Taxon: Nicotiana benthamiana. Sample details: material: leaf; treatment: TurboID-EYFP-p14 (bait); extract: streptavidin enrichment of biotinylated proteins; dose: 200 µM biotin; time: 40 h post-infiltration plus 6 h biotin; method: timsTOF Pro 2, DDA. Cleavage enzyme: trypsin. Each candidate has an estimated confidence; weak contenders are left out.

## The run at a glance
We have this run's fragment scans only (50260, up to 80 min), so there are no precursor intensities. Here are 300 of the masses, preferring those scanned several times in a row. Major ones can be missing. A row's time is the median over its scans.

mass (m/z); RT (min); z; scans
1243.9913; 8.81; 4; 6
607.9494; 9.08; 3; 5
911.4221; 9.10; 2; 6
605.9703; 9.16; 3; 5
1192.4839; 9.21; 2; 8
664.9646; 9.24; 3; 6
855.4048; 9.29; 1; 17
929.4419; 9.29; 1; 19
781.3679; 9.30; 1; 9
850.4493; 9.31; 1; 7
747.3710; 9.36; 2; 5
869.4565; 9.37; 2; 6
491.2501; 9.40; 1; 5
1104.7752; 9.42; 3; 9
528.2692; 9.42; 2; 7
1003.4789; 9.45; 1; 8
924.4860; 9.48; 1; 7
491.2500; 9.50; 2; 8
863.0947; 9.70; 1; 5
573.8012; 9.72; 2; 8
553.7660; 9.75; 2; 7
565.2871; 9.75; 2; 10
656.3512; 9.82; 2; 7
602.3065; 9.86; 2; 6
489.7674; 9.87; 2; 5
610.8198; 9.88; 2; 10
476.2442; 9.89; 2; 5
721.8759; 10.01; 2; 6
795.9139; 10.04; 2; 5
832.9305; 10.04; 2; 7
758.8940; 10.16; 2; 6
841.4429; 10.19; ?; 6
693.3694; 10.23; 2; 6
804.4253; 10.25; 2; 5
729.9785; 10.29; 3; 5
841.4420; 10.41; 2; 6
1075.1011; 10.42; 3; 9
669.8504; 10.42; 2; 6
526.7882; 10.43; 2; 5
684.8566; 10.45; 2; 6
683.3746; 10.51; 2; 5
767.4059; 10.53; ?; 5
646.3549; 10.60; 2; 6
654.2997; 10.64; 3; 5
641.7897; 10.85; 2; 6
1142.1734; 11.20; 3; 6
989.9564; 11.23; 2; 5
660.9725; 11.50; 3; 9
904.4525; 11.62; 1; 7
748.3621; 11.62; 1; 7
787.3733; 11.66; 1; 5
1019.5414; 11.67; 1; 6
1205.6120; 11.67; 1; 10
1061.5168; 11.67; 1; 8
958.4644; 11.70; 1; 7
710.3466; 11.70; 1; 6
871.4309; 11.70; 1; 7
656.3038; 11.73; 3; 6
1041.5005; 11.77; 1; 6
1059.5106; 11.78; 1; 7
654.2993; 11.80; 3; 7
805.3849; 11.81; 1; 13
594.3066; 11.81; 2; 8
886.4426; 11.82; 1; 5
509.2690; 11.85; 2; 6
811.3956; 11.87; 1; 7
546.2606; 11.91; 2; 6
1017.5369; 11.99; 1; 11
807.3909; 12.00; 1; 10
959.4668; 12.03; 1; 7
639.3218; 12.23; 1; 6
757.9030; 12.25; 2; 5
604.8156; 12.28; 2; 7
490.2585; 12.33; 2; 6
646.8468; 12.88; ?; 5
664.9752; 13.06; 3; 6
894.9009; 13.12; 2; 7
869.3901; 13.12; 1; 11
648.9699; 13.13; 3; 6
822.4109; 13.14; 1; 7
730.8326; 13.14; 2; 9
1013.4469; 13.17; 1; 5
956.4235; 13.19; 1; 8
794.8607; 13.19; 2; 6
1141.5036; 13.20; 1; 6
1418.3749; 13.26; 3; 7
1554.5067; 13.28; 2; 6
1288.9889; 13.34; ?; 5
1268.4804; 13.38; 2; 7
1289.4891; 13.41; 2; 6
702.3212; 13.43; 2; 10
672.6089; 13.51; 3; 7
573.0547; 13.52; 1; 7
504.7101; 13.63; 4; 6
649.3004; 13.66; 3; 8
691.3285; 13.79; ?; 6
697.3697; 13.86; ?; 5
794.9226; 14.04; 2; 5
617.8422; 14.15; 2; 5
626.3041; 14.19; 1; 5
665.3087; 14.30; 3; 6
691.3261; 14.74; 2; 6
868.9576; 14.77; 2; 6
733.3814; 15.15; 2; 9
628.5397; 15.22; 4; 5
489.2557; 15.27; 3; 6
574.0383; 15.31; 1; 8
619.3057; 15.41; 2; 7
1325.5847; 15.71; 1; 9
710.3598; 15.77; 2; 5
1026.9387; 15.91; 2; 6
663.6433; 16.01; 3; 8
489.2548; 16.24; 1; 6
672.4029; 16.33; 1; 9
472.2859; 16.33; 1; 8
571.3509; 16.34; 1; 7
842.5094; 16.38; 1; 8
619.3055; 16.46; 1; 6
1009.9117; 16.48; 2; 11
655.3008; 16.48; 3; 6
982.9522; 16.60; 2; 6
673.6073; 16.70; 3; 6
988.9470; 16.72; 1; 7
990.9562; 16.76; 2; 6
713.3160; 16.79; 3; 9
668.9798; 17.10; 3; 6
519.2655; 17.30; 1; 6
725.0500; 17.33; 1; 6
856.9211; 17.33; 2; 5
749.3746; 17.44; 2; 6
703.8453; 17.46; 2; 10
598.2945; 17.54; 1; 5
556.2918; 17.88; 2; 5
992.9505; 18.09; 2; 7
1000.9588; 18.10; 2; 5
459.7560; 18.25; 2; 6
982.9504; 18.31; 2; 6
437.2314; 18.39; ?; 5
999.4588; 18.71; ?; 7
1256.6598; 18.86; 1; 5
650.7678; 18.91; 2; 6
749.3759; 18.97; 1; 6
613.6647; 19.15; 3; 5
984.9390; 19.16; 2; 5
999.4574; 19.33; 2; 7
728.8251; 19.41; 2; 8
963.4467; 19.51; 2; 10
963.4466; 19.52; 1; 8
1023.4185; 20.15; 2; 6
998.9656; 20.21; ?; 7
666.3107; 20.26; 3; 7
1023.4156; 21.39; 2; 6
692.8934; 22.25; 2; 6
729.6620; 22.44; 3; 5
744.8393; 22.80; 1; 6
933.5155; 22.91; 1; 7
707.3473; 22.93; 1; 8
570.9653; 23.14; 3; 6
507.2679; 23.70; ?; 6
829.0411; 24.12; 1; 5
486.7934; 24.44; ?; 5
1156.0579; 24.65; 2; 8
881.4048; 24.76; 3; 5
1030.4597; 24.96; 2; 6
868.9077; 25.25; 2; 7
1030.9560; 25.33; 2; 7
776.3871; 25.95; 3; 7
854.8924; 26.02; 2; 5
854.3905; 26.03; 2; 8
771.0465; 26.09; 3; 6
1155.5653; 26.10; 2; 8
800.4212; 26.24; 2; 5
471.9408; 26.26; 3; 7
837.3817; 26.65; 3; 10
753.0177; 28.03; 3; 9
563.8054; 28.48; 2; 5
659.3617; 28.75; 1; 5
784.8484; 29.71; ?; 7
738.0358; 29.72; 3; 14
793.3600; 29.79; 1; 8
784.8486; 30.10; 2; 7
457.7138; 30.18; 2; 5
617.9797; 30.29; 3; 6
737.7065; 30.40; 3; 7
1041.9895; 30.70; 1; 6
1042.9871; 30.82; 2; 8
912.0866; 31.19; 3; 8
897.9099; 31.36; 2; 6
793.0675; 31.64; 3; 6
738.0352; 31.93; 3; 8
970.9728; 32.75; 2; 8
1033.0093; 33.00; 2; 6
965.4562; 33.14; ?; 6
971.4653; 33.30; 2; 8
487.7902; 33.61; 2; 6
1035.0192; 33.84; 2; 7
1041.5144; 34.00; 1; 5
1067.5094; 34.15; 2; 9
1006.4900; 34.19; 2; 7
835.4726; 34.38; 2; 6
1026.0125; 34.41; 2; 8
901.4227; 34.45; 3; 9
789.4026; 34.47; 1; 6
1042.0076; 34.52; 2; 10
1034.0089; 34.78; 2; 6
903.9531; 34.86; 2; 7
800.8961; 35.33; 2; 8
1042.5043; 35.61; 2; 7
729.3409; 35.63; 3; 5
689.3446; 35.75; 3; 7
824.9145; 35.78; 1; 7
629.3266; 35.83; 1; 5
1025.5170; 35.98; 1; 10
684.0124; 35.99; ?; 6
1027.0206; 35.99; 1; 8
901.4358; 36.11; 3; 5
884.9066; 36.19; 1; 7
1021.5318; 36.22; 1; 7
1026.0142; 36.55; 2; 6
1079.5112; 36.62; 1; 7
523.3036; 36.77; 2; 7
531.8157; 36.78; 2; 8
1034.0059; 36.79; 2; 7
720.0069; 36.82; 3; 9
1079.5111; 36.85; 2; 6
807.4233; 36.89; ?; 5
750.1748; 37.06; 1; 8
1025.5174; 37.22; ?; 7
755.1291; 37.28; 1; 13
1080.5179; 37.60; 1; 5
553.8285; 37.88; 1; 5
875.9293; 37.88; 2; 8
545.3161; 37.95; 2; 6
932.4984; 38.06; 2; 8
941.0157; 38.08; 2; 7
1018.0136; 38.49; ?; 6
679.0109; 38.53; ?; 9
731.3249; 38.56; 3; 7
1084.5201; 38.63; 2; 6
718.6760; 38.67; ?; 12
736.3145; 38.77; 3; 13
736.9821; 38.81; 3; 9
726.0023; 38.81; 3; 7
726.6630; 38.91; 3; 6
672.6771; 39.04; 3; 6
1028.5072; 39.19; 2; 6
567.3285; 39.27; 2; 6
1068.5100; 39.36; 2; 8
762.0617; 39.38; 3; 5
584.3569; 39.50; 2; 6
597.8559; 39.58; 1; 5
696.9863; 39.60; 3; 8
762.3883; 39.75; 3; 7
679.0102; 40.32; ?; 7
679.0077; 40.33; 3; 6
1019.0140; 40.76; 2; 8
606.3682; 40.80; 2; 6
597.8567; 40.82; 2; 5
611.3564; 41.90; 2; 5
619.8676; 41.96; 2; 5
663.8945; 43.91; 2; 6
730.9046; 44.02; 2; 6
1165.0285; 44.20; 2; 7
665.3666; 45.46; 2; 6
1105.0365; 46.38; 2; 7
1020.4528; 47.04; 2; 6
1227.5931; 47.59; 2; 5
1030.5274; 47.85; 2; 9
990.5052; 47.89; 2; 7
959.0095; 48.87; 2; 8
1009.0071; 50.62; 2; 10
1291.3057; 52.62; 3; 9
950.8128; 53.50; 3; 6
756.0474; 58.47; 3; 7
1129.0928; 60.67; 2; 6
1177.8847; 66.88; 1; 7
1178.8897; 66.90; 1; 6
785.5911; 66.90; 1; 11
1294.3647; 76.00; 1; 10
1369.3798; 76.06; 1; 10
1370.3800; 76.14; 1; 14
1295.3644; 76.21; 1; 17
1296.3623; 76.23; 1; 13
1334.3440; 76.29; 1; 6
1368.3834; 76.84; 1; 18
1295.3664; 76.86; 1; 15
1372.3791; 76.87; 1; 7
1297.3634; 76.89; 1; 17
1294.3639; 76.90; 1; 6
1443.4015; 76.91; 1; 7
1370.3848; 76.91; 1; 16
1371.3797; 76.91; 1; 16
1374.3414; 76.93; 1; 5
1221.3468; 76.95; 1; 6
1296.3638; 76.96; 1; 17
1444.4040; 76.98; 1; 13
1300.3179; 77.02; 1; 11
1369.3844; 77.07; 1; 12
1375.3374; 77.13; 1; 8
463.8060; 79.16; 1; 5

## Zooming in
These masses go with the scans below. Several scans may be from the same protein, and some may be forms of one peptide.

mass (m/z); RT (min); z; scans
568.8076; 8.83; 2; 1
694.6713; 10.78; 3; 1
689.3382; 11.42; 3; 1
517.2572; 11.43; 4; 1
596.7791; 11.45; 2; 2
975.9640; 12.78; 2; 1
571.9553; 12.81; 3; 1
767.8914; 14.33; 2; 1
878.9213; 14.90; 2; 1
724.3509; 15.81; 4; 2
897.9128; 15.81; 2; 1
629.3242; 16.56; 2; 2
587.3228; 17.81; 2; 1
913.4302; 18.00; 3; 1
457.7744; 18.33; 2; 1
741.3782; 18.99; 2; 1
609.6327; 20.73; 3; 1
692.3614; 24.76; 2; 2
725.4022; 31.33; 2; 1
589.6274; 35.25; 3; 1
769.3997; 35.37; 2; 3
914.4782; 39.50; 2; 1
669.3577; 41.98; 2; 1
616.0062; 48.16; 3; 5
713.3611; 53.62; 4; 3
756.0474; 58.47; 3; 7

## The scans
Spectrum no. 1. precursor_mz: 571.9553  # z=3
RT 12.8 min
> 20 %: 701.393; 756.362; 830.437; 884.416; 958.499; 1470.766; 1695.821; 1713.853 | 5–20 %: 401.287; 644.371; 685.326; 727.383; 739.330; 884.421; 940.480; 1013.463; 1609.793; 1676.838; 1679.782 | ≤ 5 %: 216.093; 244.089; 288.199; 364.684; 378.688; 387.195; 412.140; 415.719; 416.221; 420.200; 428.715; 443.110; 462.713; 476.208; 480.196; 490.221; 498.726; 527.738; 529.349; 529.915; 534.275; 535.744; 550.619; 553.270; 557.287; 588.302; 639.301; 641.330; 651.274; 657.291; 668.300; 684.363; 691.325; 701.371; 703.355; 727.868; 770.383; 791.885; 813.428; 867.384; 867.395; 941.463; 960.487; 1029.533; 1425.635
Peak assignments:
288.20	y2 +IR
401.29	y3 +I
644.37	y5 +NE
701.39	y6 +G
830.44	y7 +E
415.72	y7++
958.50	y8 +Q
1029.53	y9 +A
1470.77	y13
244.09	b2 +NE
685.33	b6
756.36	b7 +A
378.69	b7++
884.42	b8 +Q
1013.46	b9 +E
535.74	b10++ +G
657.29	b12++ +NE
684.36	y6-NH3
940.48	y8-H2O
941.46	y8-NH3
668.30	b6-NH3
739.33	b7-NH3
867.40	b8-NH3
498.73	b9-NH3++
1713.85	p
416.22	y7++ 13C
Assignment: NEGRDLAQEGNEIIR (99%)

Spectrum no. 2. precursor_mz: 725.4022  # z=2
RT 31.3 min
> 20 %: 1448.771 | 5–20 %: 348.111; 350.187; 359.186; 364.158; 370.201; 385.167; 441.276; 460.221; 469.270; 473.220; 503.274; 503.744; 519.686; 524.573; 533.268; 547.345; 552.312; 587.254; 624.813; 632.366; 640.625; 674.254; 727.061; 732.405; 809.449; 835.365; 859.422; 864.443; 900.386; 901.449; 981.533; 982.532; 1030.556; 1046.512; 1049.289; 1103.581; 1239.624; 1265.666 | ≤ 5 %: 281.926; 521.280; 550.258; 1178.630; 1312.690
Peak assignments:
547.35	y5
981.53	y9
1265.67	y12 +GQV
469.27	b5
1103.58	b11
Assignment: LAGQVSAFETVISK (70%)

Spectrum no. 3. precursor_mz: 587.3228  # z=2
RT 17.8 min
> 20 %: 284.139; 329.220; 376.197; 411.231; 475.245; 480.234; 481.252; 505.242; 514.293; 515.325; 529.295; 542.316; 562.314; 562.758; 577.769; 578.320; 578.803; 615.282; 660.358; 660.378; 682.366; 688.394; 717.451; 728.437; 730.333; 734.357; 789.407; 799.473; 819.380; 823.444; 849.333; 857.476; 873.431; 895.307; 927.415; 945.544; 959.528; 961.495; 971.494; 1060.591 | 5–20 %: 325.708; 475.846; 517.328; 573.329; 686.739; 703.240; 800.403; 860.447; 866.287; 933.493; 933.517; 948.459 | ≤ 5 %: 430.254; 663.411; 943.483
Peak assignments:
573.33	y5
660.36	y6 +S
789.41	y7 +E
860.45	y8 +A
961.50	y9 +T
481.25	y9++
514.29	b5
943.48	y9-H2O
682.37	b7-H2O
578.32	p-H2O++
578.80	p-NH3++
Assignment: VITAESVVAER (98%)

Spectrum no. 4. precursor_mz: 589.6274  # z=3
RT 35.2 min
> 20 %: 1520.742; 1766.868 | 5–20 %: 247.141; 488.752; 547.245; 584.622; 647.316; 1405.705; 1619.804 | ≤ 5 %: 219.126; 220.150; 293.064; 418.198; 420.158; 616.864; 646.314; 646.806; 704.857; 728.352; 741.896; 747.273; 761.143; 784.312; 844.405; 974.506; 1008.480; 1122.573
Peak assignments:
418.20	y3 +QDR
547.25	y4 +E
646.31	y5 +V
646.81	y10++
1405.71	y11 +L
1520.74	y12 +D
1619.80	y13 +V
247.14	b2 +FV
974.51	b8
1766.87	p
Assignment: FVDLLRDDFVEQDR (99%)

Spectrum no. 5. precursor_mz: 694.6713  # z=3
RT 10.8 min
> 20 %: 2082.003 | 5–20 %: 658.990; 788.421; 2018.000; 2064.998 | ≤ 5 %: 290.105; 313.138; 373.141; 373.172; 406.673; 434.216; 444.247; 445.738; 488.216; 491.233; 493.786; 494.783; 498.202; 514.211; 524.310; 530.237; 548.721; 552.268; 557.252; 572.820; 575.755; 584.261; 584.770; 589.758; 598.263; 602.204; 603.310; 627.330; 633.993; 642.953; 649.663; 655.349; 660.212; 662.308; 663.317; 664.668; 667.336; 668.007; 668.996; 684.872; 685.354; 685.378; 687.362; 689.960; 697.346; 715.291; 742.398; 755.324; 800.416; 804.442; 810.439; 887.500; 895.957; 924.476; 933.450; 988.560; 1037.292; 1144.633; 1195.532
Peak assignments:
603.31	y5
788.42	y7 +GK
887.50	y8 +V
444.25	y8++
493.79	y9++ +V
1144.63	y11 +GT
572.82	y11++
684.87	y13++ +HS
895.96	y17++
924.48	y18++ +G
498.20	b10++
548.72	b11++ +T
1195.53	b12 +V
598.26	b12++
2082.00	p
Assignment: M[Oxidation]SGGDHIHSGTVVGKLEGER (90%)

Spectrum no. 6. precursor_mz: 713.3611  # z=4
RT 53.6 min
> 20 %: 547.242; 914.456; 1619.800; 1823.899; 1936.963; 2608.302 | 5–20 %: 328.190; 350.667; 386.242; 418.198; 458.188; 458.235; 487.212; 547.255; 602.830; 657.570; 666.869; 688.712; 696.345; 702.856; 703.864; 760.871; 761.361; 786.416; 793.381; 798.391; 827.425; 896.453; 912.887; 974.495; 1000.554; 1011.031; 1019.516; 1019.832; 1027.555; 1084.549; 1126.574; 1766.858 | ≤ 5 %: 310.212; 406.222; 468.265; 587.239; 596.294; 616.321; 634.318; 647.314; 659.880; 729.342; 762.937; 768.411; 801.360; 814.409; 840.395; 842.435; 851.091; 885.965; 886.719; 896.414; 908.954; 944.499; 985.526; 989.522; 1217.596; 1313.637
Against scan 4, the neutral mass is about 1083.55 Da heavier. The peaks in common include scan 4's y3, y4 and y13.
Peak assignments:
418.20	y3 +QDR
547.24	y4 +E
793.38	y6 +FV
760.87	y12++
1619.80	y13 +V
1766.86	y14 +F
1823.90	y15 +G
1936.96	y16 +L
1019.52	y17++ +T
851.09	y21+++
2608.30	y22 +G
350.67	b6++
914.46	b8 +IT
1027.56	b9 +L
1084.55	b10 +G
616.32	b11++ +F
896.45	b8-H2O
Assignment: LEGERDITLGFVDLLRDDFVEQDR (99%)

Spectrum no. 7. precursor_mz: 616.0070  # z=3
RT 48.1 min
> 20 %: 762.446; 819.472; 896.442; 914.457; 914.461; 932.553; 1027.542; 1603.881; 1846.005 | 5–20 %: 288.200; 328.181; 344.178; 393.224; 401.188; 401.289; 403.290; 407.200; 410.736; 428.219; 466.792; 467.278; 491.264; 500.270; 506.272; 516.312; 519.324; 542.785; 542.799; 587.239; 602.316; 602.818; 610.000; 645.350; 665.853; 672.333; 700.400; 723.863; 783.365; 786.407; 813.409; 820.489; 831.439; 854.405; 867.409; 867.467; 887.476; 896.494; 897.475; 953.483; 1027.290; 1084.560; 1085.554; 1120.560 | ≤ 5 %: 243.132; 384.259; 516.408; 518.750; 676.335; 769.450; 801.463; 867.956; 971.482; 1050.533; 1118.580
Compared with scan 6, the neutral mass is about 1004.42 Da lighter. Shared peaks include that scan's b8, b9 and b10. Shifted by that mass: that scan's y14 to 762.45 (y6 here), y15 to 819.47 (y7 here), y16 to 932.55 (y8 here), y22 to 1603.88 (y14 here).
Peak assignments:
288.20	y2 +LR
401.29	y3 +L
516.31	y4 +D
762.45	y6 +FV
819.47	y7 +G
932.55	y8 +L
1603.88	y14
243.13	b2 +LE
813.41	b7
914.46	b8 +T
1027.54	b9 +L
1084.56	b10 +G
542.79	b10++
665.85	b12++ +FV
384.26	y3-NH3
801.46	y7-H2O
700.40	y12-H2O++
896.44	b8-H2O
610.00	p-H2O+++
1846.01	p
Assignment: LEGERDITLGFVDLLR (99%)

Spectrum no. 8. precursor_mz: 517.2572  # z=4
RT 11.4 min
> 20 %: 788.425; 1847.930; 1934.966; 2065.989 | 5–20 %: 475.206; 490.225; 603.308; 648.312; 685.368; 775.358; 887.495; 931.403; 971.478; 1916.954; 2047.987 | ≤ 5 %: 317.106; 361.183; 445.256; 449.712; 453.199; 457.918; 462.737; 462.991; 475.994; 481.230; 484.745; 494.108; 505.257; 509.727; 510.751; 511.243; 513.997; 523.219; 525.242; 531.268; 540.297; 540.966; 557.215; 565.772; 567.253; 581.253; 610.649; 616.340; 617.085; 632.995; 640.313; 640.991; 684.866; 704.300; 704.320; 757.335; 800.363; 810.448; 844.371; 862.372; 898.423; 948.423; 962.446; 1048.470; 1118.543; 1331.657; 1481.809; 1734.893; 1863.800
Against scan 5, this peptide measures about 15.99 Da lighter. The peaks in common include scan 5's y5, y7, y8 and y13++.
Peak assignments:
361.18	y3 +GER
490.23	y4 +E
603.31	y5 +L
788.43	y7 +GK
887.50	y8 +V
616.34	y12++
684.87	y13++ +H
1481.81	y14 +I
540.30	y15+++ +H
1847.93	y18 +GGD
462.74	y18++++
1934.97	y19 +S
1916.95	y19-H2O
581.25	b12-H2O++
462.99	y18++++ 13C
Assignment: MSGGDHIHSGTVVGKLEGER (99%)

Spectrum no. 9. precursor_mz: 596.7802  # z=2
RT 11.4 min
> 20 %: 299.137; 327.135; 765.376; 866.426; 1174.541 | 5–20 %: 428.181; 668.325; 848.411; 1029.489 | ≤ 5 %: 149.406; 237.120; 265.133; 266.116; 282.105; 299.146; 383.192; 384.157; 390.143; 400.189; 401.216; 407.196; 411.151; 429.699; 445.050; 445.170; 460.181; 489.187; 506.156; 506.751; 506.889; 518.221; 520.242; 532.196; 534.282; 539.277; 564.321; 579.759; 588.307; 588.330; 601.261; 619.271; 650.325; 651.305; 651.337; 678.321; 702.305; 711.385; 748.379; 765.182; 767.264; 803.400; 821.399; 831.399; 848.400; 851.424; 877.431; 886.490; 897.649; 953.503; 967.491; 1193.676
Peak assignments:
539.28	y4
668.33	y5 +E
765.38	y6 +P
383.19	y6++
866.43	y7 +T
1029.49	y8 +Y
327.14	b2 +YY
428.18	b3 +T
848.41	y7-H2O
299.14	a2
400.19	a3
518.22	internal PEYQ
619.27	internal PEYQT
Assignment: YYTPEYQTK (99%)

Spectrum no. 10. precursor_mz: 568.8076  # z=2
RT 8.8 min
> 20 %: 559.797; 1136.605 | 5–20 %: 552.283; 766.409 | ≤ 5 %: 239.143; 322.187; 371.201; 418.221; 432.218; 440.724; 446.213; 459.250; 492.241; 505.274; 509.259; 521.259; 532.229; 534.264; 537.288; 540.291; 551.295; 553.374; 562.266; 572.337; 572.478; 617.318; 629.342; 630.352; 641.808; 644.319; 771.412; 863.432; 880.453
Peak assignments:
322.19	y2 +FR
459.25	y3 +H
572.34	y4 +I
629.34	y5 +G
766.41	y6 +H
880.45	y7 +N
440.72	y7++
371.20	b3 +QKN
863.43	y7-NH3
432.22	y7-NH3++
559.80	p-H2O++
1136.61	p
Assignment: QKNHGIHFR (99%)

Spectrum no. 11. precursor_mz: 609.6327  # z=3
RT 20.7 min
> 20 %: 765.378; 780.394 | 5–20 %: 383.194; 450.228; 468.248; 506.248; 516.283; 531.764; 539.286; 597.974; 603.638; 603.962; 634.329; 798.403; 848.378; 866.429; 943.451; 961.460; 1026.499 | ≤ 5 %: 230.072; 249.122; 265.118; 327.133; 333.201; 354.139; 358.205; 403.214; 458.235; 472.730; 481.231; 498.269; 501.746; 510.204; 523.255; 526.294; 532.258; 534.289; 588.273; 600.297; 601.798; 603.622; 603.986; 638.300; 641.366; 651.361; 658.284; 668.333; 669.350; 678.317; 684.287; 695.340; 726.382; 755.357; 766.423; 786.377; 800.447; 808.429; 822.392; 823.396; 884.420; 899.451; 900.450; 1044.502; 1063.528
Against scan 9, the neutral mass is about 634.33 Da heavier. Recurring here: that scan's y4, y5, y6, y6++ and y7. Moved by the same mass: that scan's b2 to 961.46 (b7 here).
Peak assignments:
539.29	y4
668.33	y5 +E
765.38	y6 +P
383.19	y6++
866.43	y7 +T
534.29	b4
798.40	b6 +TY
961.46	b7 +Y
481.23	b7++
531.76	b8++ +T
358.21	y3-H2O
506.25	y8-H2O++
588.27	y9-NH3++
638.30	y10-H2O++
695.34	y11-NH3++
516.28	b4-H2O
780.39	b6-H2O
943.45	b7-H2O
472.73	b7-NH3++
1044.50	b8-H2O
523.26	b8-NH3++
265.12	a2
603.62	p-H2O+++
603.96	p-NH3+++
327.13	internal YY
Assignment: EYKLTYYTPEYQTK (90%)

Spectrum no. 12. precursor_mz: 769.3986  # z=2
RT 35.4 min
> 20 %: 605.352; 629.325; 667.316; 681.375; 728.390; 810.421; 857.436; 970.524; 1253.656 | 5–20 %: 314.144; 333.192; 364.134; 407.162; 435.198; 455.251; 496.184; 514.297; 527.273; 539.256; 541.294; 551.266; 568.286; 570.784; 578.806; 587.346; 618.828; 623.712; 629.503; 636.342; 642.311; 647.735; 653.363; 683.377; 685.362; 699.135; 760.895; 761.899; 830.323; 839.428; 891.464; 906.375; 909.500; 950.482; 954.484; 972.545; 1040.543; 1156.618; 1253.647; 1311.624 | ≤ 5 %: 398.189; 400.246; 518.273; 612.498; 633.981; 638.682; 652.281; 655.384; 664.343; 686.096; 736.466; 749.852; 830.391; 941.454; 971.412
Peak assignments:
514.30	y6
629.33	y7 +D
728.39	y8 +V
857.44	y9 +E
970.52	y10 +I
1156.62	y11 +W
578.81	y11++
1253.66	y12 +P
568.29	b5
681.38	b6 +I
810.42	b7 +E
909.50	b8 +V
839.43	y9-H2O
618.83	y12-NH3++
551.27	b5-NH3
664.34	b6-NH3
891.46	b8-H2O
760.90	p-NH3++
Assignment: GLNPWIEVDGGVGPK (99%)

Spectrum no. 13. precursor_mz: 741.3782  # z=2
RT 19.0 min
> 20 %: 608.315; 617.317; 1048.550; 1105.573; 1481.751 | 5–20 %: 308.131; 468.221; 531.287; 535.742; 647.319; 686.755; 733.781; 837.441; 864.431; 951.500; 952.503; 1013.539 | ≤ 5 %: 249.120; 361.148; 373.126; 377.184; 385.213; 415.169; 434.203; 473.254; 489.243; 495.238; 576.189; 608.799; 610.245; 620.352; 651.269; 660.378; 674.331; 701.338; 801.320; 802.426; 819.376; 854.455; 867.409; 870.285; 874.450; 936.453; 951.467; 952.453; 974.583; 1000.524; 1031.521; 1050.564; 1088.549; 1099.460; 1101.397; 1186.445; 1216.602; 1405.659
Peak assignments:
531.29	y4
951.50	y8
1048.55	y9 +P
1105.57	y10 +G
617.32	y11++ +Q
249.12	b2 +TF
377.18	b3 +Q
434.20	b4 +G
951.47	b9
1031.52	y9-NH3
1088.55	y10-NH3
1216.60	y11-NH3
608.32	y11-H2O++
1481.75	p
Assignment: TFQGPPH[Oxidation]GIQVER (65%)

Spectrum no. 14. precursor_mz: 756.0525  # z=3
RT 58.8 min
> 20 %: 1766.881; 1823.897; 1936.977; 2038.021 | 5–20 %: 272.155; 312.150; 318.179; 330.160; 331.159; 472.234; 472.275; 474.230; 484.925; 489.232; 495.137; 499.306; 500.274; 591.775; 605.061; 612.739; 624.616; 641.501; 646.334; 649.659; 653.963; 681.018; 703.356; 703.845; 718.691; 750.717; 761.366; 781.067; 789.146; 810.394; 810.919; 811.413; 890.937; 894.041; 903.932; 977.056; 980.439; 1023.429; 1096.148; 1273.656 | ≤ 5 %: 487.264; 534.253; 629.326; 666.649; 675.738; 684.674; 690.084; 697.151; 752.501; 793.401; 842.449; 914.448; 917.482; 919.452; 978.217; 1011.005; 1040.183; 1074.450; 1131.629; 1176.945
Compared with scan 6, this peptide measures about 584.28 Da lighter. Shared peaks include that scan's y14, y15 and y16. Moved by the same mass: scan 6's b10 to 500.27 (b5 here).
Peak assignments:
1023.43	y8
703.36	y11++ +LLR
810.39	y13++ +VD
1766.88	y14 +F
1823.90	y15 +G
1936.98	y16 +L
646.33	y16+++
2038.02	y17 +T
330.16	b3 +DIT
500.27	b5 +LG
810.92	b14++
903.93	y15-NH3++
1011.01	y17-NH3++
312.15	b3-H2O
629.33	b6-H2O
472.28	a5
318.18	internal LGF
Assignment: DITLGFVDLLRDDFVEQDR (90%)

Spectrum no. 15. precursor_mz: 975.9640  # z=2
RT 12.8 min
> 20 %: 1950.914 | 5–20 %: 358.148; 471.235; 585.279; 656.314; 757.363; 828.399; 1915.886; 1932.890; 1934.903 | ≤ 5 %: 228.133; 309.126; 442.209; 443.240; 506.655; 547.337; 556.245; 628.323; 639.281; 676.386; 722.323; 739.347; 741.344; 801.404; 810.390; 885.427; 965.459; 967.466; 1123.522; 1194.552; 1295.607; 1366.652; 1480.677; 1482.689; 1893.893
Peak assignments:
547.34	y4
676.39	y5 +E
965.46	y7 +C[Carbamidomethyl]E
1123.52	y9 +GT
1194.55	y10 +A
1295.61	y11 +T
1366.65	y12 +A
1480.68	y13 +N
1893.89	y16 +HYL
358.15	b3 +GHY
471.24	b4 +L
585.28	b5 +N
656.31	b6 +A
757.36	b7 +T
828.40	b8 +A
885.43	b9 +G
639.28	b6-NH3
739.35	b7-H2O
810.39	b8-H2O
443.24	a4
628.32	a6
1950.91	p
Assignment: GHYLNATAGTC[Carbamidomethyl]EEMIKR (99%)

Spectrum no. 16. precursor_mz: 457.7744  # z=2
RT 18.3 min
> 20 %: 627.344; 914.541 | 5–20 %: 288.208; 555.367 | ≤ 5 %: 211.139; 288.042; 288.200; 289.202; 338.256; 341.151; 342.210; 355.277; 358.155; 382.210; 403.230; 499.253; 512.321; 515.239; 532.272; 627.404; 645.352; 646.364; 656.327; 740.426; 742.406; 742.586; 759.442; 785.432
Peak assignments:
288.20	y2 +LR
403.23	y3 +D
532.27	y4 +E
645.35	y5 +L
512.32	b4
627.34	b5 +D
740.43	b6 +L
515.24	y4-NH3
355.28	a3
914.54	p
Assignment: LRLEDLR (98%)

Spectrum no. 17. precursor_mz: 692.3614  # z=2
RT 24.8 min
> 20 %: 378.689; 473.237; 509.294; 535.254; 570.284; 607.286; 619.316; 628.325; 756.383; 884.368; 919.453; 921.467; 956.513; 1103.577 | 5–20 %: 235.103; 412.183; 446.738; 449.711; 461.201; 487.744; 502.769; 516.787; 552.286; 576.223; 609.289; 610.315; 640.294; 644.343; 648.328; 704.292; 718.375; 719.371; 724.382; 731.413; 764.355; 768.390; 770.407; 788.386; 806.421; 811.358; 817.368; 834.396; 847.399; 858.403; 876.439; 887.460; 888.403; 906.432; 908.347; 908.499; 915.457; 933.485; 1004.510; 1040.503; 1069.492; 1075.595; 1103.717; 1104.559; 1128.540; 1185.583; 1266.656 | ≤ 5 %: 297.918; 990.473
Peak assignments:
1128.54	y9
1185.58	y10 +G
628.33	b6
756.38	b7 +Q
919.45	b8 +Y
1103.58	b10 +IA
552.29	b10++
1266.66	b11 +Y
610.32	b6-H2O
Assignment: VVGEKDQYIAYV (99%)

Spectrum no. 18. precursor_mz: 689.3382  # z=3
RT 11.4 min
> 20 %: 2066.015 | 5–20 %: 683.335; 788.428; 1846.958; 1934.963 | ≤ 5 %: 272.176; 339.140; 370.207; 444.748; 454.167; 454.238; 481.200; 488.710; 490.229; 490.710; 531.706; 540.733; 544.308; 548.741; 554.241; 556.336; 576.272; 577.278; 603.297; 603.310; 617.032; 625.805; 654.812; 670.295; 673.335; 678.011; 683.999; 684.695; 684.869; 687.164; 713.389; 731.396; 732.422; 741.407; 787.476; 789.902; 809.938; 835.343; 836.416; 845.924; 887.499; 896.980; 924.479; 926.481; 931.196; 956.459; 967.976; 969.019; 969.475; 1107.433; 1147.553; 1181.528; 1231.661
Same neutral mass as scan 8, at another charge and at about the same time. Recurring here: that scan's y4, y5, y7, y8, y13++ and y19.
Peak assignments:
490.23	y4
603.31	y5 +L
731.40	y6 +K
788.43	y7 +G
887.50	y8 +V
544.31	y10++ +TV
1231.66	y12 +SG
684.87	y13++ +H
741.41	y14++ +I
809.94	y15++ +H
924.48	y18++ +GGD
1934.96	y19 +S
967.98	y19++
835.34	b8
540.73	b11++ +SGT
713.39	y6-H2O
481.20	b10-H2O++
683.34	p-H2O+++
2066.02	p
Assignment: MSGGDHIHSGTVVGKLEGER (99%)

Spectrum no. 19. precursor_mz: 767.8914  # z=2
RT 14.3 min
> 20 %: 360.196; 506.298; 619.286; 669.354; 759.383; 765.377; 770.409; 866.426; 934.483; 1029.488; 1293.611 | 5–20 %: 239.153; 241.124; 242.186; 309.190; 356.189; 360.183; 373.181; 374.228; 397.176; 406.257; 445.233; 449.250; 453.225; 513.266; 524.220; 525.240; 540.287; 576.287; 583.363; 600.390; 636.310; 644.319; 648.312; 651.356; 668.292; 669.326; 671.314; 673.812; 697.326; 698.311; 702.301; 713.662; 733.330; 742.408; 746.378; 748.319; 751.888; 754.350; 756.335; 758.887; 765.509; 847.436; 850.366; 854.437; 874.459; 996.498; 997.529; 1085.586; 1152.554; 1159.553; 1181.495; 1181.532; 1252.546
Compared with scan 11, the neutral mass is about 292.11 Da lighter. Shared peaks include that scan's y6 and y7. Shifted by that mass: that scan's b4 to 242.19 (b2 here), b6 to 506.30 (b4 here), b7 to 669.35 (b5 here).
Peak assignments:
765.38	y6
866.43	y7 +T
1029.49	y8 +Y
1293.61	y10 +TY
242.19	b2 +KL
506.30	b4 +TY
669.35	b5 +Y
770.41	b6 +T
996.50	b8 +PE
1159.55	b9 +Y
644.32	b10++ +Q
651.36	b5-H2O
742.41	a6
758.89	p-H2O++
759.38	p-NH3++
Assignment: KLTYYTPEYQTK (99%)

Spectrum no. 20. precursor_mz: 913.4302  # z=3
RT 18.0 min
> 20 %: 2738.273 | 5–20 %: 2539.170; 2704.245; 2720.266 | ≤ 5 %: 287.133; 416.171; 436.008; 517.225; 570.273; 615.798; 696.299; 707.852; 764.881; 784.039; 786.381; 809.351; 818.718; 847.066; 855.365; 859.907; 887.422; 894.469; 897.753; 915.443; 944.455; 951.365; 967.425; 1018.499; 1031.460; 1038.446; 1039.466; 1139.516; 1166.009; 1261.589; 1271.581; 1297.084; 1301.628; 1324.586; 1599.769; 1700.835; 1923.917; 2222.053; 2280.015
Peak assignments: nothing assigned
Assignment: unknown

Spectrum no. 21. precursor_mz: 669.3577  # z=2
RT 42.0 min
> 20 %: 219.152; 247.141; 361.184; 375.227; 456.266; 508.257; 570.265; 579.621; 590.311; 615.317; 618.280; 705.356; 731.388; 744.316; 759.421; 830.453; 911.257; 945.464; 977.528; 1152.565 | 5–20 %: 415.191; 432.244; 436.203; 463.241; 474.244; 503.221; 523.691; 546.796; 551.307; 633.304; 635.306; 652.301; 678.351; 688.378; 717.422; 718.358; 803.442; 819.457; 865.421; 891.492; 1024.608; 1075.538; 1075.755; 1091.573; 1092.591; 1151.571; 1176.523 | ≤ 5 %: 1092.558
Peak assignments:
375.23	y3 +LDK
688.38	y6 +VDV
759.42	y7 +A
830.45	y8 +A
977.53	y9 +F
1091.57	y10 +N
247.14	b2 +VF
361.18	b3 +N
508.26	b4 +F
633.30	b6-NH3
731.39	b7-H2O
945.46	b9-H2O
219.15	a2
Assignment: VFNFAAVDVLDK (99%)

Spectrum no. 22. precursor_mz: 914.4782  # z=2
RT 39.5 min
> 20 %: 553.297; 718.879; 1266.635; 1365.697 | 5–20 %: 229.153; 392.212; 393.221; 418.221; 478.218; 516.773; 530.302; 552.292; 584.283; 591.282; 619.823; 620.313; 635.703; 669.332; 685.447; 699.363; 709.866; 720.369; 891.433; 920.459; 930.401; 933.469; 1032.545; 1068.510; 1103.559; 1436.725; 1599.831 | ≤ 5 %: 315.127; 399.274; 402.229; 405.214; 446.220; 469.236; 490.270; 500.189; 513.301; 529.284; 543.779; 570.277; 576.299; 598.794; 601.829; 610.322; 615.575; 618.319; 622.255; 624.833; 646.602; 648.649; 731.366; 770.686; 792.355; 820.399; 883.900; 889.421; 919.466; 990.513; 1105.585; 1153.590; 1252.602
Against scan 17, this peptide measures about 444.23 Da heavier. The peaks in common include scan 17's b8, b10, b10++ and b11.
Peak assignments:
229.15	y2 +PL
392.21	y3 +Y
513.30	b5
919.47	b8 +DQY
1032.55	b9 +I
516.77	b9++
1103.56	b10 +A
552.29	b10++
1266.64	b11 +Y
1365.70	b12 +V
1436.73	b13 +A
718.88	b13++
1599.83	b14 +Y
610.32	b6-H2O
543.78	b10-NH3++
709.87	b13-H2O++
405.21	internal QYI
Assignment: VVGEKDQYIAYVAYPL (99%)

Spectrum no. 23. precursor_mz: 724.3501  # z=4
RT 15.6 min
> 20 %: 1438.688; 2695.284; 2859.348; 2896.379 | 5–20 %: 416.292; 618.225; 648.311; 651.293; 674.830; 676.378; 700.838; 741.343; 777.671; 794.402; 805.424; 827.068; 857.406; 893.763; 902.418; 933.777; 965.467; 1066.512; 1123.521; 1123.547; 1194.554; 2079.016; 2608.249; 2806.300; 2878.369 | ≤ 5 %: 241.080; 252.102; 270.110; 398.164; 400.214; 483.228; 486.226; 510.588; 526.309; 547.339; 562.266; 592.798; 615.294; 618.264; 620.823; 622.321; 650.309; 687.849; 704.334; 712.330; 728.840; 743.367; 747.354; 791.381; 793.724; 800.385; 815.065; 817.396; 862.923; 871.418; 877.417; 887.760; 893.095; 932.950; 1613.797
Peak assignments: nothing assigned
Assignment: unknown

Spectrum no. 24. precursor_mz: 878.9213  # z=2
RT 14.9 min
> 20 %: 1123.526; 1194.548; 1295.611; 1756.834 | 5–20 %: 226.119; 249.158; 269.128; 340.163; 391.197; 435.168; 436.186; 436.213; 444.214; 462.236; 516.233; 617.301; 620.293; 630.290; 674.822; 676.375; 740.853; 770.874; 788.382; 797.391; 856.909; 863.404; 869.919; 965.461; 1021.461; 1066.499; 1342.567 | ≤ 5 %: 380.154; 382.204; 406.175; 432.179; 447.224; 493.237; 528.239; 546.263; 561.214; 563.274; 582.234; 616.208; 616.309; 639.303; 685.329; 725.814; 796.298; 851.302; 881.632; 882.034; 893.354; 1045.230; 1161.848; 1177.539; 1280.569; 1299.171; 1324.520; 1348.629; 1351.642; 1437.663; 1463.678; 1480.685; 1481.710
Compared with scan 15, this peptide measures about 194.09 Da lighter. The peaks in common include that scan's y5, y7, y9, y10, y11 and y13. Moved by the same mass: that scan's b5 to 391.20 (b3 here), b6 to 462.24 (b4 here), b7 to 563.27 (b5 here).
Peak assignments:
676.38	y5
965.46	y7 +C[Carbamidomethyl]E
1066.50	y8 +T
1123.53	y9 +G
1194.55	y10 +A
1295.61	y11 +T
1480.69	y13 +NA
740.85	y13++
797.39	y14++ +L
391.20	b3 +YLN
462.24	b4 +A
563.27	b5 +T
1177.54	y10-NH3
639.30	y11-H2O++
1348.63	y12-H2O
674.82	y12-H2O++
1463.68	y13-NH3
546.26	b5-NH3
616.31	b6-H2O
617.30	b6-NH3
1324.52	b12-NH3
249.16	a2
869.92	p-H2O++
1756.83	p
Assignment: YLNATAGTC[Carbamidomethyl]EEMIKR (99%)

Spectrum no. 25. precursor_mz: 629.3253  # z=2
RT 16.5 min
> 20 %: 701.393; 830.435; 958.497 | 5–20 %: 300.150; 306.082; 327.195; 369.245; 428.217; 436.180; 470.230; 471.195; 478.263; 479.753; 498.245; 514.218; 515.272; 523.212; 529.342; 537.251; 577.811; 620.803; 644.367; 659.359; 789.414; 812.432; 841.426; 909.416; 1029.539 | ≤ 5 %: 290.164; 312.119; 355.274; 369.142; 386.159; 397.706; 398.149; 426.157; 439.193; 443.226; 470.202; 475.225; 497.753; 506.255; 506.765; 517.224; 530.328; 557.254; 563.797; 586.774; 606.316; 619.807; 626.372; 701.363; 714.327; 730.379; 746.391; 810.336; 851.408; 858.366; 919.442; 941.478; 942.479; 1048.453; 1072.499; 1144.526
Relative to scan 1, the neutral mass is about 456.21 Da lighter. Recurring here: scan 1's y5, y6, y7, y8 and y9. Shifted by that mass: that scan's b7 to 300.15 (b3 here), b8 to 428.22 (b4 here), b9 to 557.25 (b5 here).
Peak assignments:
530.33	y4
644.37	y5 +N
701.39	y6 +G
830.44	y7 +E
958.50	y8 +Q
479.75	y8++
1029.54	y9 +A
515.27	y9++
300.15	b3 +DLA
428.22	b4 +Q
557.25	b5 +E
626.37	y5-H2O
812.43	y7-H2O
941.48	y8-NH3
506.26	y9-H2O++
506.77	y9-NH3++
620.80	p-NH3++
Assignment: DLAQEGNEIIR (99%)

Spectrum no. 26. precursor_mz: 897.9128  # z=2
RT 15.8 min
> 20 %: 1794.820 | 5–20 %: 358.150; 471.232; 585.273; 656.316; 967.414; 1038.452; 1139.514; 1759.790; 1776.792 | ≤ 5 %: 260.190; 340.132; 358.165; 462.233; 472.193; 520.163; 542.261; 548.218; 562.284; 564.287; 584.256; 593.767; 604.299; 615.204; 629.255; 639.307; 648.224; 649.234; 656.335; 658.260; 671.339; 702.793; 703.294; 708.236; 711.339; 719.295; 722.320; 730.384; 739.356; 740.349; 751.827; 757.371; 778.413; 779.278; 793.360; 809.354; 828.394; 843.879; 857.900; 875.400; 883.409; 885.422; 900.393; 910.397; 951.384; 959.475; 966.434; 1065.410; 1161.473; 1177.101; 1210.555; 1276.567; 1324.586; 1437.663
Relative to scan 15, this peptide measures about 156.10 Da lighter. Shared peaks include scan 15's b3, b4, b5, b6, b7, b8 and b9. Shifted by that mass: that scan's y7 to 809.35 (y6 here), y9 to 967.41 (y8 here), y10 to 1038.45 (y9 here), y11 to 1139.51 (y10 here), y12 to 1210.56 (y11 here).
Peak assignments:
809.35	y6
910.40	y7 +T
967.41	y8 +G
1038.45	y9 +A
1139.51	y10 +T
1210.56	y11 +A
1324.59	y12 +N
1437.66	y13 +L
358.15	b3 +GHY
471.23	b4 +L
585.27	b5 +N
656.32	b6 +A
757.37	b7 +T
828.39	b8 +A
885.42	b9 +G
702.79	b13++
739.36	b7-H2O
740.35	b7-NH3
1794.82	p
462.23	internal YLNA
703.29	b13++ 13C
Assignment: GHYLNATAGTC[Carbamidomethyl]EEMIK (99%)

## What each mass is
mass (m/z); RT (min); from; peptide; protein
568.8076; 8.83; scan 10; QKNHGIHFR; rbcL
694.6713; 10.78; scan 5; M[Oxidation]SGGDHIHSGTVVGKLEGER; rbcL
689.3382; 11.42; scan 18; MSGGDHIHSGTVVGKLEGER; rbcL
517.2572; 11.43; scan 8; MSGGDHIHSGTVVGKLEGER; rbcL
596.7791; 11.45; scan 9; YYTPEYQTK; rbcL
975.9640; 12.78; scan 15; GHYLNATAGTC[Carbamidomethyl]EEMIKR; rbcL
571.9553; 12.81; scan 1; NEGRDLAQEGNEIIR; rbcL
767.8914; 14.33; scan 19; KLTYYTPEYQTK; rbcL
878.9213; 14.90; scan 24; YLNATAGTC[Carbamidomethyl]EEMIKR; rbcL
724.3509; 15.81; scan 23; not assigned; -
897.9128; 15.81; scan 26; GHYLNATAGTC[Carbamidomethyl]EEMIK; rbcL
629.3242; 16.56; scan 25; DLAQEGNEIIR; rbcL
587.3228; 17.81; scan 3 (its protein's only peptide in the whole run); VITAESVVAER; Uncharacterized protein LOC104231139 isoform X1 (A0A1U7X7C8) (rests on one peptide)
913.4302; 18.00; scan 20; not assigned; -
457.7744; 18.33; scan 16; LRLEDLR; rbcL
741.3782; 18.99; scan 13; TFQGPPH[Oxidation]GIQVER (uncertain); rbcL, if the peptide is right
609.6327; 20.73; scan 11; EYKLTYYTPEYQTK; rbcL
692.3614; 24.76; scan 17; VVGEKDQYIAYV; rbcL
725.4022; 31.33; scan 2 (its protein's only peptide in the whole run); LAGQVSAFETVISK (uncertain); BAG family molecular chaperone regulator 2 (A0A1U7W3L5), if the peptide is right (rests on one peptide)
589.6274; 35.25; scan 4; FVDLLRDDFVEQDR; rbcL
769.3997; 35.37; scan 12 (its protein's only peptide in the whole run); GLNPWIEVDGGVGPK; ribulose-phosphate 3-epimerase (A0A1U7Y5L6) (rests on one peptide)
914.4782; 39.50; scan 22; VVGEKDQYIAYVAYPL; rbcL
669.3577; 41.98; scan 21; VFNFAAVDVLDK; rbcL
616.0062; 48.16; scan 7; LEGERDITLGFVDLLR; rbcL
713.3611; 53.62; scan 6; LEGERDITLGFVDLLRDDFVEQDR; rbcL
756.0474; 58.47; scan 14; DITLGFVDLLRDDFVEQDR; rbcL

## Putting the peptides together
- Scans 1, 4, 5, 6, 7, 8, 9, 10, 11, 14, 15, 16, 17, 18, 19, 21, 22, 24, 25 and 26: 18 peptides of Ribulose bisphosphate carboxylase large chain (rbcL, Q3C1J4, Nicotiana sylvestris). These scans cover residues 19-32, 90-105, 133-139, 237-253, 304-312, 320-358, 432-446 and 466-477 of its 477 residues. Scan 13 may belong here too.